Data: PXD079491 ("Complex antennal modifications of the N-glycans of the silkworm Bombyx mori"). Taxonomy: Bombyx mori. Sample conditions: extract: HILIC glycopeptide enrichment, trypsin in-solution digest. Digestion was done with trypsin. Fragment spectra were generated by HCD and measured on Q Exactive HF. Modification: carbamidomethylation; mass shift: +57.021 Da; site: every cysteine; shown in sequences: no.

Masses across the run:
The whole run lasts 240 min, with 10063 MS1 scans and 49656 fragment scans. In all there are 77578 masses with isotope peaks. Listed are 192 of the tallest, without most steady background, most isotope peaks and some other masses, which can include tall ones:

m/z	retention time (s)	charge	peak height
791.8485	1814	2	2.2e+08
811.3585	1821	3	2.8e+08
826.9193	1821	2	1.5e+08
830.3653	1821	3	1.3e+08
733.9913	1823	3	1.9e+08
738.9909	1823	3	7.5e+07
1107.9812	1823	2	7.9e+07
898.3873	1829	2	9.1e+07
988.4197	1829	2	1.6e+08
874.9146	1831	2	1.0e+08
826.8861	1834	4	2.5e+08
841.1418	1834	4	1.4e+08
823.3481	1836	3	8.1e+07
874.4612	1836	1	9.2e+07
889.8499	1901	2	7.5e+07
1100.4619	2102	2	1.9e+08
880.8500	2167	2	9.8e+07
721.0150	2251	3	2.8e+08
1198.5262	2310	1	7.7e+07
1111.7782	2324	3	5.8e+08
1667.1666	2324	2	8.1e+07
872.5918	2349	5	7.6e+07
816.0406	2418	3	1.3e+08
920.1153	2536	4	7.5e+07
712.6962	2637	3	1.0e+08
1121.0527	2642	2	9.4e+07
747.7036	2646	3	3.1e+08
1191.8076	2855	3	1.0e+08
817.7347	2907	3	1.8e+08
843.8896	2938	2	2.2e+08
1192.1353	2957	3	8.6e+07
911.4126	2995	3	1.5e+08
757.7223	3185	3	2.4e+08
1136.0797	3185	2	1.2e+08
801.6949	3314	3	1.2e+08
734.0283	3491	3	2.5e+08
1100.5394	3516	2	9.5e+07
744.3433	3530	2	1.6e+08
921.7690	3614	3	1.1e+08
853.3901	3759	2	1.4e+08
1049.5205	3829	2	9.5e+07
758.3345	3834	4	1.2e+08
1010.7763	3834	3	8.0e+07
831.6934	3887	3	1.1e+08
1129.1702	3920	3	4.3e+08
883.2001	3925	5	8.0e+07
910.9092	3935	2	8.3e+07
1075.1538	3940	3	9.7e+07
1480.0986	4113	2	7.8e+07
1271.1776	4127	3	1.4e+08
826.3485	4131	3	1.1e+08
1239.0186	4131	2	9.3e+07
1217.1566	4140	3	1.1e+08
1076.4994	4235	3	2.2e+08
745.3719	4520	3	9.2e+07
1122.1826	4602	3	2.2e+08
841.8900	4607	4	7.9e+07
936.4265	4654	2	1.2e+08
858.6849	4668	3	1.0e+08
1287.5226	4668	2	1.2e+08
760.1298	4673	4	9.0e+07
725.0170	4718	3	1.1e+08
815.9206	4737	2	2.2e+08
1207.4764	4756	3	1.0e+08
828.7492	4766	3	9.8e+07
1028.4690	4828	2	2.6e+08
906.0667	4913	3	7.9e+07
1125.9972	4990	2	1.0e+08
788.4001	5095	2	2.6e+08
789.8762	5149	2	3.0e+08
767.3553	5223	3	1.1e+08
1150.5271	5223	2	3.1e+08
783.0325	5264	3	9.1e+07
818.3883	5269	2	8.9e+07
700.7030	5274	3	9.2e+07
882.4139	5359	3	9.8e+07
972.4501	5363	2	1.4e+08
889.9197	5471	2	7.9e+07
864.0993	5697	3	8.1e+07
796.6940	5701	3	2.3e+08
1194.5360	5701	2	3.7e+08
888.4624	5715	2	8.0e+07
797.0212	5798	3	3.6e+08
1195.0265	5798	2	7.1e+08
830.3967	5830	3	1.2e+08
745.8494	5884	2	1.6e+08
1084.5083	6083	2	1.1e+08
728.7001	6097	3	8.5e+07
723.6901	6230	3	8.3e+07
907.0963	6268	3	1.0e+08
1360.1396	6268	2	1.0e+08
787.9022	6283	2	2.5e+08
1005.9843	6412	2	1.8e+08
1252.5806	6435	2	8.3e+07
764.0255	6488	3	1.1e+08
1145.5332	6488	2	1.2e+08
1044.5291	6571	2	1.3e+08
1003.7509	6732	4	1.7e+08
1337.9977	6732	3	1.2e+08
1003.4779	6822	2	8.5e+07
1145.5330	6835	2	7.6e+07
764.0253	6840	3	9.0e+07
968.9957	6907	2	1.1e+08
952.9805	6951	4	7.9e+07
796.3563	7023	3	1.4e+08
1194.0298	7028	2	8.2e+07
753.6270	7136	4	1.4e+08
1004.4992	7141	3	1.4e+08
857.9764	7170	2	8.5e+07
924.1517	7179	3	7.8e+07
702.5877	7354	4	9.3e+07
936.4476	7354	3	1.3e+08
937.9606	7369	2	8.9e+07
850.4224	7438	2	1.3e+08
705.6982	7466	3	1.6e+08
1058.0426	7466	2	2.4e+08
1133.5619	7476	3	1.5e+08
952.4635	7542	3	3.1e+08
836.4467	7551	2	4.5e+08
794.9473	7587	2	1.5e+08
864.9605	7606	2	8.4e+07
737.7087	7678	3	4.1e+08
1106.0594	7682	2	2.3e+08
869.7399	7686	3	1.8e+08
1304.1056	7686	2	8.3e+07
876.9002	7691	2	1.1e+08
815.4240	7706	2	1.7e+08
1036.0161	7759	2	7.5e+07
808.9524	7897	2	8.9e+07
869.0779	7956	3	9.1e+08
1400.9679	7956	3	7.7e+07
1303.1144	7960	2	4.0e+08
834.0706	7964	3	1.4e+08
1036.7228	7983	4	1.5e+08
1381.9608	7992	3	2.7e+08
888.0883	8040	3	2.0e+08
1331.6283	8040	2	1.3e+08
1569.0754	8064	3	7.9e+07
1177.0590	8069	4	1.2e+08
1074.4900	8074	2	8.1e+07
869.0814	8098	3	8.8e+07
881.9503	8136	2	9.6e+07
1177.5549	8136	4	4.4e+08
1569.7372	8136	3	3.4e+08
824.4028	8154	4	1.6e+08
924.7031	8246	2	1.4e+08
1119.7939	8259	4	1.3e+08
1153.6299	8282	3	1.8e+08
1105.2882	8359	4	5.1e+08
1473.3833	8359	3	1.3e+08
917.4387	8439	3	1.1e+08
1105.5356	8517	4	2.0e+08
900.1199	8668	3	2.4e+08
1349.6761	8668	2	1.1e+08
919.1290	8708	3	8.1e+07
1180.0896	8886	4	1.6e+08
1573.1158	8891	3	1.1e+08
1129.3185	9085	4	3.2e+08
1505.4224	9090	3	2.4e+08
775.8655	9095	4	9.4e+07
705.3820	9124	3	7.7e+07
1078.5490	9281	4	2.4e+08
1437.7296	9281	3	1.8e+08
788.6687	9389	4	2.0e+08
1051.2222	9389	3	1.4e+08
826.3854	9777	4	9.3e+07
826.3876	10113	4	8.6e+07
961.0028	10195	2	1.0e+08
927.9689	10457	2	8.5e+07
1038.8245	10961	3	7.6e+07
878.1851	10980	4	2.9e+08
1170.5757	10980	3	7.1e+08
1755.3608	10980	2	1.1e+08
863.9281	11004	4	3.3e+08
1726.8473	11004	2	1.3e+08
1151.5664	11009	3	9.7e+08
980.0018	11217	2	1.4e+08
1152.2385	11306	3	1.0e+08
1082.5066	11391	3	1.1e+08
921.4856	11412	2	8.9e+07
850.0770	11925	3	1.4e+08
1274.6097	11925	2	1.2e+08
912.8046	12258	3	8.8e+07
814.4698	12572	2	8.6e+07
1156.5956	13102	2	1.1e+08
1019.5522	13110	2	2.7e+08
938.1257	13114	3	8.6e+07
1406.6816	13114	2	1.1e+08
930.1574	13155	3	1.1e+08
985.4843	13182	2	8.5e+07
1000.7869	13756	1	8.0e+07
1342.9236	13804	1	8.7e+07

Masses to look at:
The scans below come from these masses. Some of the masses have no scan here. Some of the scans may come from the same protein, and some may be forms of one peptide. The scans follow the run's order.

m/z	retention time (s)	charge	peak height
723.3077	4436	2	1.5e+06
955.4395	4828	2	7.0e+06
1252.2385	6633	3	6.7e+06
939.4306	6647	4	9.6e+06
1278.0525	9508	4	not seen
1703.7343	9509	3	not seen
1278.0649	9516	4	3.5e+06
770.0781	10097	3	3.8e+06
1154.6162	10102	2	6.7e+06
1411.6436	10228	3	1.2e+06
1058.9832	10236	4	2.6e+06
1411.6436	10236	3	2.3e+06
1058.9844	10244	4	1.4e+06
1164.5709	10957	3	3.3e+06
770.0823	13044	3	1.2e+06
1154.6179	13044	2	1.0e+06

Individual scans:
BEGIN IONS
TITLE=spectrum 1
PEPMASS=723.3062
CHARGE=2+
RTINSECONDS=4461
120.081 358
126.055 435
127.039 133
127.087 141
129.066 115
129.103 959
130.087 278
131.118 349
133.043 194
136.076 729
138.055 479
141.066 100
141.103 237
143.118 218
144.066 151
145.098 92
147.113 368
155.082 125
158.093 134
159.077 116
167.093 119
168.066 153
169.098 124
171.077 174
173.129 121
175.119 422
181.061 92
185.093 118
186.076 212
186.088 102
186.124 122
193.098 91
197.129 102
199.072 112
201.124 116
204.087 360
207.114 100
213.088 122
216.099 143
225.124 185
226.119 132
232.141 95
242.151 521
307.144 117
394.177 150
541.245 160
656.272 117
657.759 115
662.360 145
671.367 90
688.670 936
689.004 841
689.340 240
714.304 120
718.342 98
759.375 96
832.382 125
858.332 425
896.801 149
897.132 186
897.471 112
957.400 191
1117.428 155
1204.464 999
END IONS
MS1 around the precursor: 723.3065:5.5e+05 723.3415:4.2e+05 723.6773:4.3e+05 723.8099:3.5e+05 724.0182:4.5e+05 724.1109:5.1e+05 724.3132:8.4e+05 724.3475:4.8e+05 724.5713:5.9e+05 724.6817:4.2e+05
Fragment matches: [(147.113, "y1"), (307.144, "y2"), (394.177, "y3"), (541.245, "y4"), (656.272, "y5"), (858.332, "y7"), (957.400, "y8"), (1117.428, "y9"), (1204.464, "y10"), (242.151, "b2"), (129.103, "y1-H2O"), (130.087, "y1-NH3"), (657.759, "y11-H2O(2+)"), (225.124, "b2-NH3"), (714.304, "parent-H2O(2+)"), (120.081, "imm F"), (133.043, "imm C(cam)")]
Candidate: IQSCVSDDFSCK (99%)

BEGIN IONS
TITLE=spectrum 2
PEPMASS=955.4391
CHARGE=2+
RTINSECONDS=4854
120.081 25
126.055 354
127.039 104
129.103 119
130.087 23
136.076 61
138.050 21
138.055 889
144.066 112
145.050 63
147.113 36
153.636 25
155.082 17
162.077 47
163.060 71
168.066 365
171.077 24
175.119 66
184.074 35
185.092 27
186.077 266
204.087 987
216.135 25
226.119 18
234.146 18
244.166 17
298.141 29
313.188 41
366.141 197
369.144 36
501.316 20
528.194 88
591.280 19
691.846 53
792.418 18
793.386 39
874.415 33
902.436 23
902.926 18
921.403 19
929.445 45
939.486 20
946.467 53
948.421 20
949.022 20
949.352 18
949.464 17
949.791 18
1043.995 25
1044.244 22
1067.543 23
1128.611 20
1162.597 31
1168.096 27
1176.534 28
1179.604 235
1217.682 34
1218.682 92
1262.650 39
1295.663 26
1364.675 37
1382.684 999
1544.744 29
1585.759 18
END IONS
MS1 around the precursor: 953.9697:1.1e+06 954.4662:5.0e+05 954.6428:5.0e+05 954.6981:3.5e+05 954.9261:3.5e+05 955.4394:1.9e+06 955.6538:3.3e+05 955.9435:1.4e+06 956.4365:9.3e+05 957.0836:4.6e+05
Fragment matches: [(147.113, "y1"), (234.146, "y2"), (591.280, "b5"), (946.467, "b8"), (129.103, "y1-H2O"), (130.087, "y1-NH3"), (216.135, "y2-H2O"), (298.141, "b3-H2O"), (929.445, "b8-NH3"), (138.055, "ox HexNAc fragment"), (144.066, "ox HexNAc fragment"), (168.066, "ox HexNAc-2H2O"), (186.077, "ox HexNAc-H2O"), (204.087, "ox HexNAc"), (366.141, "ox HexHexNAc"), (528.194, "ox Hex2HexNAc"), (691.846, "Y1(2+)"), (793.386, "Y2(2+)"), (874.415, "Y3(2+)"), (1179.604, "Y0"), (1382.684, "Y1"), (1585.759, "Y2"), (120.081, "imm F")]
Candidate: DSIQFQN[Glycan:HexNAc2Hex2]LSK (90%)

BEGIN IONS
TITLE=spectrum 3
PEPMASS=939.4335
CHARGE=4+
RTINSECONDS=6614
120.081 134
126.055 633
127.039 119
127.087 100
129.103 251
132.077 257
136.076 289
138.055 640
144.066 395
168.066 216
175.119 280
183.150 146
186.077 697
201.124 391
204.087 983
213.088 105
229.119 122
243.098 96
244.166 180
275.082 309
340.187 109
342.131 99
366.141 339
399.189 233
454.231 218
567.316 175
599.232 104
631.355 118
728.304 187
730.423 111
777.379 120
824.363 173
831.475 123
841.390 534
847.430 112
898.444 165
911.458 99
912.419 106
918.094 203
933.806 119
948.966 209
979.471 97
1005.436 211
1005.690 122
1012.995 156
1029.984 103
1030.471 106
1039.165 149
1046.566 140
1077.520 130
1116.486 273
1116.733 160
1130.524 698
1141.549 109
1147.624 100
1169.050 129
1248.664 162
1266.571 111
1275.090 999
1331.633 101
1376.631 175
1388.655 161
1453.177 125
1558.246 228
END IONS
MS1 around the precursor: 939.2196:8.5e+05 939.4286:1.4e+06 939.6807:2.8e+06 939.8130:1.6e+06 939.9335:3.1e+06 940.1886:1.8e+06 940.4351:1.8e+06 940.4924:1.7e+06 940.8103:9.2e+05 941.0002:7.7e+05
Fragment matches: no ion series assigned
Candidate: no reliable match

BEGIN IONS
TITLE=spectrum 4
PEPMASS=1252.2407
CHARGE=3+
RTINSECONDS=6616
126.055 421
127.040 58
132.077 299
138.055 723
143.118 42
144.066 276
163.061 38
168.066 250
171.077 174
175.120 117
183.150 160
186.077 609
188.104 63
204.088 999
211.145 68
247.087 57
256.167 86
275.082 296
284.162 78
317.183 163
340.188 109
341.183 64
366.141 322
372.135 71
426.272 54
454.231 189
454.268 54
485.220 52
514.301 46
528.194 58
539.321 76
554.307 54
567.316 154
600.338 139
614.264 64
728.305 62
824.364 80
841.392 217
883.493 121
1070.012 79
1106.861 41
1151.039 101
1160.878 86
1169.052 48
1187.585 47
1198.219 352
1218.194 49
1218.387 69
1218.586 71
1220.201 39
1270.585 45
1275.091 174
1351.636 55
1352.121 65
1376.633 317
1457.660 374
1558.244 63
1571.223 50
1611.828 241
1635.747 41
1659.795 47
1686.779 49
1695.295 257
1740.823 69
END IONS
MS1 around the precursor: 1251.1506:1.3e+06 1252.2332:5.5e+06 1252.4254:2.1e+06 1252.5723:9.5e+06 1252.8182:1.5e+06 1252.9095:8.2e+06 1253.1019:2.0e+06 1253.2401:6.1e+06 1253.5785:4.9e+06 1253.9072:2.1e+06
Fragment matches: no ion series assigned
Candidate: unassigned

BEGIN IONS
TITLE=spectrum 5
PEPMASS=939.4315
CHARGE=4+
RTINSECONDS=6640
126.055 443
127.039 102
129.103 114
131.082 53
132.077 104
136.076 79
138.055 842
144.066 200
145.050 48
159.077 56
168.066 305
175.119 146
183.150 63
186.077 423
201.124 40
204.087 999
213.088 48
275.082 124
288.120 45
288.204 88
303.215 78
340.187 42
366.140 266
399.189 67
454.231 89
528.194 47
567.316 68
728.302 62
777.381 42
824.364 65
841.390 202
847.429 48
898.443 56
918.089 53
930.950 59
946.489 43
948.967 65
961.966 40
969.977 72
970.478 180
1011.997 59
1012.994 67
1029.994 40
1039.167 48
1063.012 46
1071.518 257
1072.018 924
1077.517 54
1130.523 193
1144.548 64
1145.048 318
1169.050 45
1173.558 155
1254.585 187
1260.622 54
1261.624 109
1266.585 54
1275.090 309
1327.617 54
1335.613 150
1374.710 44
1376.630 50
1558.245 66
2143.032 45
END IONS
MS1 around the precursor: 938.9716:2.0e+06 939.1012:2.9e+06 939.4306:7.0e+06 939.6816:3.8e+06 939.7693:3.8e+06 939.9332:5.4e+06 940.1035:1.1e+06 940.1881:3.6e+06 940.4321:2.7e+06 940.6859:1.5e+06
Fragment matches: no ion series assigned
Candidate: no confident match

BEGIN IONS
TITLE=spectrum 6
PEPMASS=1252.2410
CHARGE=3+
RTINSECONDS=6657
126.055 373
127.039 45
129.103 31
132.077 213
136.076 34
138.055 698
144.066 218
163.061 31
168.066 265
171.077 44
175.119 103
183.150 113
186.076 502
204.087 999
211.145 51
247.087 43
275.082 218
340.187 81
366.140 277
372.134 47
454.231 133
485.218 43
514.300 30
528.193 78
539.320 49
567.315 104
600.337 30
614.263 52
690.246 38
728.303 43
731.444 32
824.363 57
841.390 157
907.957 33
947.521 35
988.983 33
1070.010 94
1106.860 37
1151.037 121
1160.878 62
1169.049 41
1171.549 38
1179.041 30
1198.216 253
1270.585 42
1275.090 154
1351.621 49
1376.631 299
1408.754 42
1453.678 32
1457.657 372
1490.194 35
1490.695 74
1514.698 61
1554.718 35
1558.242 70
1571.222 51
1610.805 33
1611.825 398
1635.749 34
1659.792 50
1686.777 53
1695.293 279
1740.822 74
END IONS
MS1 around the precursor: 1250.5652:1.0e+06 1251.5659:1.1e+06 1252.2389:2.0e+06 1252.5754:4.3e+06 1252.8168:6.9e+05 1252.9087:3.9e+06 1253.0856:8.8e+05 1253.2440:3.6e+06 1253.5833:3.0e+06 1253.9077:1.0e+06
Fragment matches: no ion series assigned
Candidate: no reliable match

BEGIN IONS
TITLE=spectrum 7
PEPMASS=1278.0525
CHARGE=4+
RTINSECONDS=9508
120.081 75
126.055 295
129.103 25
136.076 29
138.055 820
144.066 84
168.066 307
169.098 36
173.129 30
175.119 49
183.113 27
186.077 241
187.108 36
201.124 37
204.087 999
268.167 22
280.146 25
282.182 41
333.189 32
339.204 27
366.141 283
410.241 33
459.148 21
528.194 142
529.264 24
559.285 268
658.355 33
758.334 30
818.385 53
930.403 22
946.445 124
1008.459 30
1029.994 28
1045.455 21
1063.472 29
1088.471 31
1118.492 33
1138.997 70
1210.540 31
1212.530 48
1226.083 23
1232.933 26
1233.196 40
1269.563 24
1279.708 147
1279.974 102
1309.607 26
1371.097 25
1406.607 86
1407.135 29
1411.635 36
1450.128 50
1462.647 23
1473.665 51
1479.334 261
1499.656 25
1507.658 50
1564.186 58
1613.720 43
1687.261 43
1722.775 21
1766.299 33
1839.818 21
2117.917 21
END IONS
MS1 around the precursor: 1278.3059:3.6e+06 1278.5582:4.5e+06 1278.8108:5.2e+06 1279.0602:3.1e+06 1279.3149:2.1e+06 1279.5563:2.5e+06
Fragment matches: [(175.119, "y1"), (333.189, "y3"), (559.285, "y5"), (280.146, "y5(2+)"), (658.355, "y6"), (818.385, "y7"), (946.445, "y9"), (1118.492, "y11"), (930.403, "y17(2+)"), (1008.459, "y18(2+)"), (1088.471, "y19(2+)"), (1138.997, "y20(2+)"), (1212.530, "y21(2+)"), (1269.563, "y22(2+)"), (1462.647, "y26(2+)"), (201.124, "b2"), (529.264, "b5"), (758.334, "b7"), (1063.472, "b10"), (1210.540, "b11"), (1309.607, "b12"), (183.113, "b2-H2O"), (282.182, "b3-H2O"), (1045.455, "b10-H2O"), (173.129, "a2"), (138.055, "ox HexNAc fragment"), (144.066, "ox HexNAc fragment"), (168.066, "ox HexNAc-2H2O"), (186.077, "ox HexNAc-H2O"), (204.087, "ox HexNAc"), (366.141, "ox HexHexNAc"), (528.194, "ox Hex2HexNAc"), (1411.635, "Y0(3+)"), (1479.334, "Y1(3+)"), (459.148, "NDND internal"), (120.081, "imm F")]
Candidate: VTVNDNDFSAFVIDSAN[Glycan:HexNAc2Hex2Fuc1]FTCRPNEIQCGDGACVPESAR (90%)

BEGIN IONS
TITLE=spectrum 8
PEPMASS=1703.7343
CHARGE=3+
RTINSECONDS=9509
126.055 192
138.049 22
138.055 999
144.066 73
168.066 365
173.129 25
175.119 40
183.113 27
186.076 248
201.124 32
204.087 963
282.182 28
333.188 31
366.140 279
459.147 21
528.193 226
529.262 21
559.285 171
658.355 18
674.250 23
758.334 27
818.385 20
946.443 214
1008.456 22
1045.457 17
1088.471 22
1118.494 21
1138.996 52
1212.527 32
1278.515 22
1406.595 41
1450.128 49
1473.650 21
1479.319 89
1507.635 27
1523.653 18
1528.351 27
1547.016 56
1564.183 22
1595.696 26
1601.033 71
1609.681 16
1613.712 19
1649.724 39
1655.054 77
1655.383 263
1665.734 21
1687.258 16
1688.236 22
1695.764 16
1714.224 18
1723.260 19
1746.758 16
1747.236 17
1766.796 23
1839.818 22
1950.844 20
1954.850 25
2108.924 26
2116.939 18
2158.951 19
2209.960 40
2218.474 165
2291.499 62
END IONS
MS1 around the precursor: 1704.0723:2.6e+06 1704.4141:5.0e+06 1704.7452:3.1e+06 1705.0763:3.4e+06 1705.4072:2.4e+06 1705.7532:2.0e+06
Fragment matches: [(175.119, "y1"), (333.188, "y3"), (559.285, "y5"), (658.355, "y6"), (818.385, "y7"), (946.443, "y9"), (1118.494, "y11"), (1278.515, "y12"), (1008.456, "y18(2+)"), (1088.471, "y19(2+)"), (1138.996, "y20(2+)"), (1212.527, "y21(2+)"), (201.124, "b2"), (529.262, "b5"), (758.334, "b7"), (1950.844, "b35(2+)"), (183.113, "b2-H2O"), (282.182, "b3-H2O"), (1045.457, "b10-H2O"), (173.129, "a2"), (138.055, "ox HexNAc fragment"), (144.066, "ox HexNAc fragment"), (168.066, "ox HexNAc-2H2O"), (186.076, "ox HexNAc-H2O"), (204.087, "ox HexNAc"), (366.140, "ox HexHexNAc"), (528.193, "ox Hex2HexNAc"), (1479.319, "Y1(3+)"), (1547.016, "Y2(3+)"), (1595.696, "Y2+Fuc(3+)"), (1601.033, "Y3(3+)"), (1655.054, "Y4(3+)"), (2116.939, "Y0(2+)"), (2218.474, "Y1(2+)"), (2291.499, "Y1+Fuc(2+)"), (459.147, "NDND internal"), (1655.383, "Y4(3+) isotope")]
Candidate: VTVNDNDFSAFVIDSAN[Glycan:HexNAc2Hex2Fuc1]FTCRPNEIQCGDGACVPESAR (90%)

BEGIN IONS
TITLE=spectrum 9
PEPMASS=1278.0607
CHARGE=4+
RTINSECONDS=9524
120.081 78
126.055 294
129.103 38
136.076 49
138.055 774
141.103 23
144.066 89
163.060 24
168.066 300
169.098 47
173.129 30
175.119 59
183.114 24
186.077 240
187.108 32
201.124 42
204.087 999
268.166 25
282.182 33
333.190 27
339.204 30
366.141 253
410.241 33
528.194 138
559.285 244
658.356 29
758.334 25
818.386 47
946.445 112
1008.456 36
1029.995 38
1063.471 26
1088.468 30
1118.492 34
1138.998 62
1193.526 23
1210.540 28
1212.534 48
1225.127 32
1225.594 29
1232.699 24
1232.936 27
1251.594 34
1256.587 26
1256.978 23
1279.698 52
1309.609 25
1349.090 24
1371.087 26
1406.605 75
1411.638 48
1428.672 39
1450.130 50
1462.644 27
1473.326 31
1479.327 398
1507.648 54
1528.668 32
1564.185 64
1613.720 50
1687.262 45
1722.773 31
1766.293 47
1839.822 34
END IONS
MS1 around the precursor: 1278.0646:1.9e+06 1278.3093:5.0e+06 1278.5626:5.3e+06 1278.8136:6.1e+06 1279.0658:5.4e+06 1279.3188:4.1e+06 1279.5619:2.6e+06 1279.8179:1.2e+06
Fragment matches: [(175.119, "y1"), (333.190, "y3"), (559.285, "y5"), (658.356, "y6"), (818.386, "y7"), (946.445, "y9"), (1118.492, "y11"), (1008.456, "y18(2+)"), (1088.468, "y19(2+)"), (1138.998, "y20(2+)"), (1212.534, "y21(2+)"), (1462.644, "y26(2+)"), (201.124, "b2"), (758.334, "b7"), (1063.471, "b10"), (1210.540, "b11"), (1309.609, "b12"), (183.114, "b2-H2O"), (282.182, "b3-H2O"), (1193.526, "b11-NH3"), (1349.090, "b24-NH3(2+)"), (173.129, "a2"), (138.055, "ox HexNAc fragment"), (144.066, "ox HexNAc fragment"), (168.066, "ox HexNAc-2H2O"), (186.077, "ox HexNAc-H2O"), (204.087, "ox HexNAc"), (366.141, "ox HexHexNAc"), (528.194, "ox Hex2HexNAc"), (1411.638, "Y0(3+)"), (1479.327, "Y1(3+)"), (120.081, "imm F")]
Candidate: VTVNDNDFSAFVIDSAN[Glycan:HexNAc2Hex2Fuc1]FTCRPNEIQCGDGACVPESAR (90%)

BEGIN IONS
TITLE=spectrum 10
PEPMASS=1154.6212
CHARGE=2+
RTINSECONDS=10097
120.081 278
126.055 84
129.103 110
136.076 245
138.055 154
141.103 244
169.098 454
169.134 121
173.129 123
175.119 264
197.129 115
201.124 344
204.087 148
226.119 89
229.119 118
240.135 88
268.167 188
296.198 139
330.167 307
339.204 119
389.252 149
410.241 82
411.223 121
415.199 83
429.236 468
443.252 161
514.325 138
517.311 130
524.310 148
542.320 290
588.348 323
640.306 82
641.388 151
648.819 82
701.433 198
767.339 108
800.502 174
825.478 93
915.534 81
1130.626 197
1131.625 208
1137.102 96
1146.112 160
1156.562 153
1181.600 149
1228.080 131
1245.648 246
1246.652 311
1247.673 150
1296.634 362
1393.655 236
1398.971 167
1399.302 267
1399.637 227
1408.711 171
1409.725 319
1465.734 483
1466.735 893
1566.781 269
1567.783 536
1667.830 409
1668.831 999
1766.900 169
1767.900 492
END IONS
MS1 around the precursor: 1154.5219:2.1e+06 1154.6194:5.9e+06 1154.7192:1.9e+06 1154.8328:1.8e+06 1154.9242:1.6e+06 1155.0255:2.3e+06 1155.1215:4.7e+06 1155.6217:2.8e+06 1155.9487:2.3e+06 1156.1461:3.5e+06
Fragment matches: [(175.119, "y1"), (389.252, "y3"), (517.311, "y4"), (588.348, "y5"), (701.433, "y6"), (800.502, "y7"), (915.534, "y8"), (1130.626, "y10"), (1245.648, "y11"), (1408.711, "y12"), (1465.734, "y13"), (1566.781, "y14"), (1667.830, "y15"), (1766.900, "y16"), (201.124, "b2"), (429.236, "b4"), (542.320, "b5"), (641.388, "b6"), (296.198, "b3-H2O"), (411.223, "b4-H2O"), (524.310, "b5-H2O"), (825.478, "b8-H2O"), (173.129, "a2"), (514.325, "a5"), (330.167, "TLD internal"), (443.252, "TLDI internal"), (136.076, "imm Y"), (1131.625, "y10 isotope"), (1246.652, "y11 isotope")]
Candidate: VTLDIVTTGYDNTDVIAQTLR (99%)

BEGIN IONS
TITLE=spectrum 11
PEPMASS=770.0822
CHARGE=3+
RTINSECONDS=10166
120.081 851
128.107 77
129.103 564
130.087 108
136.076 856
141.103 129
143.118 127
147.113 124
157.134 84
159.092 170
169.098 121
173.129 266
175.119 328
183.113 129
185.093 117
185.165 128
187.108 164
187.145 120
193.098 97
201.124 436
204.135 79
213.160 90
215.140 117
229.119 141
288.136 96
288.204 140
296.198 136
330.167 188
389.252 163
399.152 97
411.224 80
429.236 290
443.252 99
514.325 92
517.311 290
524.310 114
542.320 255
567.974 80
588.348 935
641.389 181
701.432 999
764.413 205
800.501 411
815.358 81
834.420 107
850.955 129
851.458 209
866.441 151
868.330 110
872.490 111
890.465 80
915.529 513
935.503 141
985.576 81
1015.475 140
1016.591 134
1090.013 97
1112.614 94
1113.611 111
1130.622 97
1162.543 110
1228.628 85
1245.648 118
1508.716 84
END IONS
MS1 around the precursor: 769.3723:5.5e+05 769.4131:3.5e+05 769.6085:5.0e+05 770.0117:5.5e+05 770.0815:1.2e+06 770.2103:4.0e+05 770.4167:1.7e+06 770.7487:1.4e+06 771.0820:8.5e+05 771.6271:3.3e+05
The same neutral mass as scan 10, in a different charge state. The peaks in common include that scan's y3, y4, y5, y6, y7, y8, y10 and y11.
Fragment matches: [(175.119, "y1"), (288.204, "y2"), (389.252, "y3"), (517.311, "y4"), (588.348, "y5"), (701.432, "y6"), (800.501, "y7"), (915.529, "y8"), (1130.622, "y10"), (1245.648, "y11"), (834.420, "y15(2+)"), (201.124, "b2"), (429.236, "b4"), (542.320, "b5"), (641.389, "b6"), (1508.716, "b14"), (1112.614, "y10-H2O"), (1228.628, "y11-NH3"), (183.113, "b2-H2O"), (296.198, "b3-H2O"), (411.224, "b4-H2O"), (524.310, "b5-H2O"), (173.129, "a2"), (514.325, "a5"), (185.165, "IV-CO internal"), (187.145, "TL-CO internal"), (213.160, "IV internal"), (215.140, "TL internal"), (229.119, "LD internal"), (330.167, "TLD internal"), (443.252, "TLDI internal"), (136.076, "imm Y"), (1113.611, "y10-H2O isotope")]
Candidate: VTLDIVTTGYDNTDVIAQTLR (99%)

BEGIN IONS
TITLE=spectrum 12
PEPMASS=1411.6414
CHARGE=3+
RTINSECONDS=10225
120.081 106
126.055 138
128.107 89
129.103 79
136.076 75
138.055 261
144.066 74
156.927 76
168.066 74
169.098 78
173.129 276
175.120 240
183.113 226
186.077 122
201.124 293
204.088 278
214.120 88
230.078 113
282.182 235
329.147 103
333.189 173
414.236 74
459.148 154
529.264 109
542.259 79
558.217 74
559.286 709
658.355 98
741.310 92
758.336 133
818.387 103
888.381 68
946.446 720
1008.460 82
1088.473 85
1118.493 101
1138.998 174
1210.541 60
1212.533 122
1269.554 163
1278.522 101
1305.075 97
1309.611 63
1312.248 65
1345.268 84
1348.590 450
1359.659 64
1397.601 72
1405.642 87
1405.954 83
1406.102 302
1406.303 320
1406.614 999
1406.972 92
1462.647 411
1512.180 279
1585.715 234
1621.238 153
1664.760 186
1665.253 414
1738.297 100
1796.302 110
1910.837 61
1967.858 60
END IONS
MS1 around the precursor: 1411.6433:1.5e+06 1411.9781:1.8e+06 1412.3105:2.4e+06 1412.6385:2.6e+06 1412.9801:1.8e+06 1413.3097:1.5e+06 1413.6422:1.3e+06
Fragment matches: [(175.120, "y1"), (333.189, "y3"), (559.286, "y5"), (658.355, "y6"), (818.387, "y7"), (946.446, "y9"), (1118.493, "y11"), (1278.522, "y12"), (1008.460, "y18(2+)"), (1088.473, "y19(2+)"), (1138.998, "y20(2+)"), (1212.533, "y21(2+)"), (1269.554, "y22(2+)"), (1305.075, "y23(2+)"), (1348.590, "y24(2+)"), (1406.102, "y25(2+)"), (1462.647, "y26(2+)"), (1512.180, "y27(2+)"), (1585.715, "y28(2+)"), (1621.238, "y29(2+)"), (1664.760, "y30(2+)"), (1738.297, "y31(2+)"), (201.124, "b2"), (414.236, "b4"), (529.264, "b5"), (758.336, "b7"), (1210.541, "b11"), (1309.611, "b12"), (542.259, "y5-NH3"), (1397.601, "y25-NH3(2+)"), (183.113, "b2-H2O"), (282.182, "b3-H2O"), (741.310, "b7-NH3"), (888.381, "b8-NH3"), (173.129, "a2"), (1405.642, "parent-H2O(3+)"), (1405.954, "parent-NH3(3+)"), (214.120, "VN internal"), (230.078, "ND internal"), (329.147, "VND internal"), (459.148, "NDND internal"), (120.081, "imm F"), (1665.253, "y30(2+) isotope")]
Candidate: VTVNDNDFSAFVIDSANFTCRPNEIQCGDGACVPESAR (99%)

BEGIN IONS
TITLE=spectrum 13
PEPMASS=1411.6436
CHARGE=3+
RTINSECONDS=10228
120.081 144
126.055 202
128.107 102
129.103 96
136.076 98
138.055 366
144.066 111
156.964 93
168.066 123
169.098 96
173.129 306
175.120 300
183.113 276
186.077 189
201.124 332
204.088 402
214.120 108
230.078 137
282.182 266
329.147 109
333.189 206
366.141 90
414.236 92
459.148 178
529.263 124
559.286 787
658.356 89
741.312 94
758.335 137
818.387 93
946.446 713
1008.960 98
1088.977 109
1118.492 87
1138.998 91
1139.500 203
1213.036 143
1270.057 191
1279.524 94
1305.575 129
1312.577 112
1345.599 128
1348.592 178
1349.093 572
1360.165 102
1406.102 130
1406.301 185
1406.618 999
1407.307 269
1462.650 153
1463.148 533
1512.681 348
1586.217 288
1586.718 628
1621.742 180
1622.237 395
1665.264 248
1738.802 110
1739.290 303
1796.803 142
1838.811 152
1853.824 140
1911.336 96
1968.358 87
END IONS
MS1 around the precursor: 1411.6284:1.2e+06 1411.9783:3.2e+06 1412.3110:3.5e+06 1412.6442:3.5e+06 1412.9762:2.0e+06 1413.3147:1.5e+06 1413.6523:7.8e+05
Same precursor as scan 12 and at about the same time. Recurring here: scan 12's y6, y7, y9, y11, y20(2+), y24(2+), y25(2+) and y26(2+).
Fragment matches: [(175.120, "y1"), (333.189, "y3"), (559.286, "y5"), (658.356, "y6"), (818.387, "y7"), (946.446, "y9"), (1118.492, "y11"), (1138.998, "y20(2+)"), (1348.592, "y24(2+)"), (1406.102, "y25(2+)"), (1462.650, "y26(2+)"), (201.124, "b2"), (414.236, "b4"), (529.263, "b5"), (758.335, "b7"), (1586.718, "b28(2+)"), (183.113, "b2-H2O"), (282.182, "b3-H2O"), (741.312, "b7-NH3"), (1349.093, "b24-NH3(2+)"), (173.129, "a2"), (214.120, "VN internal"), (230.078, "ND internal"), (329.147, "VND internal"), (459.148, "NDND internal"), (120.081, "imm F"), (1139.500, "y20(2+) isotope")]
Candidate: VTVNDNDFSAFVIDSANFTCRPNEIQCGDGACVPESAR (90%)

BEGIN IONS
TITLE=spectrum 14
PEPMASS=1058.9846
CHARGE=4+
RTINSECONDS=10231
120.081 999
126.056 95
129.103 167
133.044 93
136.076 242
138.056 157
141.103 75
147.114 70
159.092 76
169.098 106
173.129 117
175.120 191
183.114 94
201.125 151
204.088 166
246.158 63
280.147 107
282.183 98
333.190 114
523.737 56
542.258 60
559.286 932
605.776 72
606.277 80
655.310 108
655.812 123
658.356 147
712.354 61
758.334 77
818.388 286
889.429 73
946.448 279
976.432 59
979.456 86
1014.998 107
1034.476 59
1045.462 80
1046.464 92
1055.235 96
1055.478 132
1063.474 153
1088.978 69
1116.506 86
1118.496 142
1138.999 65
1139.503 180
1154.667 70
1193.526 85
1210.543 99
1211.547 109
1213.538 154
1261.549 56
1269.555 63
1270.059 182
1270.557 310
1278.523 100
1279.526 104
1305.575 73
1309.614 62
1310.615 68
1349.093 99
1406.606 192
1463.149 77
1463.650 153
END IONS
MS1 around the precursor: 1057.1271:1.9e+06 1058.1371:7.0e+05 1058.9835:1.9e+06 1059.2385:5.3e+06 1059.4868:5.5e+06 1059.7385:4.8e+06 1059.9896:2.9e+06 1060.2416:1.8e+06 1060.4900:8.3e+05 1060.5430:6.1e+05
The same neutral mass as scan 13, at another charge and at about the same time. Recurring here: scan 13's y1, y3, y5, y6, y7, y9, y11 and y20(2+).
Fragment matches: [(175.120, "y1"), (246.158, "y2"), (333.190, "y3"), (559.286, "y5"), (280.147, "y5(2+)"), (658.356, "y6"), (818.388, "y7"), (889.429, "y8"), (946.448, "y9"), (1118.496, "y11"), (1278.523, "y12"), (1138.999, "y20(2+)"), (1269.555, "y22(2+)"), (201.125, "b2"), (758.334, "b7"), (1063.474, "b10"), (1210.543, "b11"), (1309.614, "b12"), (542.258, "y5-NH3"), (183.114, "b2-H2O"), (282.183, "b3-H2O"), (1045.462, "b10-H2O"), (1193.526, "b11-NH3"), (173.129, "a2"), (120.081, "imm F"), (133.044, "imm C(cam)"), (1046.464, "b10-H2O isotope"), (1211.547, "b11 isotope"), (1270.059, "y22(2+) isotope"), (1270.557, "y22(2+) 2nd isotope"), (1279.526, "y12 isotope"), (1310.615, "b12 isotope")]
Candidate: VTVNDNDFSAFVIDSANFTCRPNEIQCGDGACVPESAR (90%)

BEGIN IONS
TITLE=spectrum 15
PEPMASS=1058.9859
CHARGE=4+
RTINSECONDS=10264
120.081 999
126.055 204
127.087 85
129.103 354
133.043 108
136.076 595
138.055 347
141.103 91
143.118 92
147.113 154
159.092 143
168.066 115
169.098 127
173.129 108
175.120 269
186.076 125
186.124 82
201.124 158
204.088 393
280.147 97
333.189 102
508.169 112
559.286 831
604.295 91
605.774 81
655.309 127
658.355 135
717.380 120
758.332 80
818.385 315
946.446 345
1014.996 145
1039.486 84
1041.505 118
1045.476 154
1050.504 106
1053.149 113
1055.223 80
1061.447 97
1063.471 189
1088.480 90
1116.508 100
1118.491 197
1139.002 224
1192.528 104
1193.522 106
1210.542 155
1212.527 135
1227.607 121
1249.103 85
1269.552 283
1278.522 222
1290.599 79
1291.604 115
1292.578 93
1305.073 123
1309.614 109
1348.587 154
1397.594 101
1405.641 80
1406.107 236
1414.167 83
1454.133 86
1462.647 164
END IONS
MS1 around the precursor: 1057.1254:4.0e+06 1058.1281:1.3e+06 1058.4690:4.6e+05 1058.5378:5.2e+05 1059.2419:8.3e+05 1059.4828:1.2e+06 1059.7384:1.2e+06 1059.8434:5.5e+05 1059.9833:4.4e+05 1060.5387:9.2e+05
The same precursor as scan 14. Shared peaks include scan 14's y5(2+), y6, y7, y9, y11, y12, y20(2+) and y22(2+).
Fragment matches: [(175.120, "y1"), (333.189, "y3"), (559.286, "y5"), (280.147, "y5(2+)"), (658.355, "y6"), (818.385, "y7"), (946.446, "y9"), (1118.491, "y11"), (1278.522, "y12"), (1088.480, "y19(2+)"), (1139.002, "y20(2+)"), (1212.527, "y21(2+)"), (1269.552, "y22(2+)"), (1305.073, "y23(2+)"), (1348.587, "y24(2+)"), (1406.107, "y25(2+)"), (1462.647, "y26(2+)"), (201.124, "b2"), (758.332, "b7"), (1063.471, "b10"), (1210.542, "b11"), (1309.614, "b12"), (1414.167, "b25(2+)"), (1397.594, "y25-NH3(2+)"), (1454.133, "y26-NH3(2+)"), (1045.476, "b10-H2O"), (1192.528, "b11-H2O"), (1193.522, "b11-NH3"), (1291.604, "b12-H2O"), (1292.578, "b12-NH3"), (173.129, "a2"), (120.081, "imm F"), (133.043, "imm C(cam)")]
Candidate: VTVNDNDFSAFVIDSANFTCRPNEIQCGDGACVPESAR (99%)

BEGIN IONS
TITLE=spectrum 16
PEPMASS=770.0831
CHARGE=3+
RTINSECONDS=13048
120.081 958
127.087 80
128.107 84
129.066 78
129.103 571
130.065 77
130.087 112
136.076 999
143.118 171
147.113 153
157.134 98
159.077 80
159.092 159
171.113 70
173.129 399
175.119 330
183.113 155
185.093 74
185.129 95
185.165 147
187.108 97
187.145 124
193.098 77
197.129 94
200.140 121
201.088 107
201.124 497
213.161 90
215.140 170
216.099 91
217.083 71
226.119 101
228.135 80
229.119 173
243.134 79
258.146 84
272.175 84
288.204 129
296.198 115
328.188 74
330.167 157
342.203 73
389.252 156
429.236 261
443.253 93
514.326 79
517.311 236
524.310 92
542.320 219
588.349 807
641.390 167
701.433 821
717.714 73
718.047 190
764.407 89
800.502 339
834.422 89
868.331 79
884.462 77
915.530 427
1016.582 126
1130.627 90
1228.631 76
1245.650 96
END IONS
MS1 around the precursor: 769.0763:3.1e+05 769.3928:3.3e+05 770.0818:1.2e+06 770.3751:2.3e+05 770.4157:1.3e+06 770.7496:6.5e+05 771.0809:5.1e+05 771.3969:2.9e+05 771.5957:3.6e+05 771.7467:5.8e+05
The same neutral mass as scan 10, in a different charge state, but 49 min later. Shared peaks include scan 10's y3, y4, y5, y6, y7, y8, y10 and y11.
Fragment matches: [(175.119, "y1"), (288.204, "y2"), (389.252, "y3"), (517.311, "y4"), (588.349, "y5"), (701.433, "y6"), (800.502, "y7"), (915.530, "y8"), (1016.582, "y9"), (1130.627, "y10"), (1245.650, "y11"), (834.422, "y15(2+)"), (201.124, "b2"), (429.236, "b4"), (542.320, "b5"), (641.390, "b6"), (1228.631, "y11-NH3"), (183.113, "b2-H2O"), (296.198, "b3-H2O"), (524.310, "b5-H2O"), (173.129, "a2"), (514.326, "a5"), (764.407, "parent-NH3(3+)"), (157.134, "IA-CO internal"), (159.077, "TG internal"), (185.129, "IA internal"), (185.165, "IV-CO internal"), (187.145, "TL-CO internal"), (197.129, "TL-H2O internal"), (213.161, "IV internal"), (215.140, "TL internal"), (216.099, "NT internal"), (217.083, "TD internal"), (229.119, "LD internal"), (328.188, "DIV internal"), (330.167, "TLD internal"), (342.203, "LDI internal"), (443.253, "TLDI internal"), (136.076, "imm Y")]
Candidate: VTLDIVTTGYDNTDVIAQTLR (99%)

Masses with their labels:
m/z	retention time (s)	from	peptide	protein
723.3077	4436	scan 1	IQSCVSDDFSCK	Hemolin (A0A8R2R6D9)
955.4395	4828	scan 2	DSIQFQN[Glycan:HexNAc2Hex2]LSK	Hemolin (A0A8R2R6D9)
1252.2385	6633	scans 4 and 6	not assigned	-
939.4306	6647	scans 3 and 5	not assigned	-
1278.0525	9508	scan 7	VTVNDNDFSAFVIDSAN[Glycan:HexNAc2Hex2Fuc1]FTCRPNEIQCGDGACVPESAR	Hemolin (A0A8R2R6D9)
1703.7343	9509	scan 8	VTVNDNDFSAFVIDSAN[Glycan:HexNAc2Hex2Fuc1]FTCRPNEIQCGDGACVPESAR	Hemolin (A0A8R2R6D9)
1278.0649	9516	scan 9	VTVNDNDFSAFVIDSAN[Glycan:HexNAc2Hex2Fuc1]FTCRPNEIQCGDGACVPESAR	Hemolin (A0A8R2R6D9)
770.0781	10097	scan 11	VTLDIVTTGYDNTDVIAQTLR	Hemolin (A0A8R2R6D9)
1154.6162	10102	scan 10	VTLDIVTTGYDNTDVIAQTLR	Hemolin (A0A8R2R6D9)
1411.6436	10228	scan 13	VTVNDNDFSAFVIDSANFTCRPNEIQCGDGACVPESAR	Hemolin (A0A8R2R6D9)
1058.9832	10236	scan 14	VTVNDNDFSAFVIDSANFTCRPNEIQCGDGACVPESAR	Hemolin (A0A8R2R6D9)
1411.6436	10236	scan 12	VTVNDNDFSAFVIDSANFTCRPNEIQCGDGACVPESAR	Hemolin (A0A8R2R6D9)
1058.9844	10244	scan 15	VTVNDNDFSAFVIDSANFTCRPNEIQCGDGACVPESAR	Hemolin (A0A8R2R6D9)
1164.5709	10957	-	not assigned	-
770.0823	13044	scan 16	VTLDIVTTGYDNTDVIAQTLR	Hemolin (A0A8R2R6D9)
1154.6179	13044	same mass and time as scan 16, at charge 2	VTLDIVTTGYDNTDVIAQTLR	Hemolin (A0A8R2R6D9)

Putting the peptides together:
- Scans 1, 2, 7, 8, 9, 10, 11, 12, 13, 14, 15 and 16: 4 peptides of Hemolin (A0A8R2R6D9). These scans cover residues 137-146, 170-202 and 214-251 of its 4079 residues.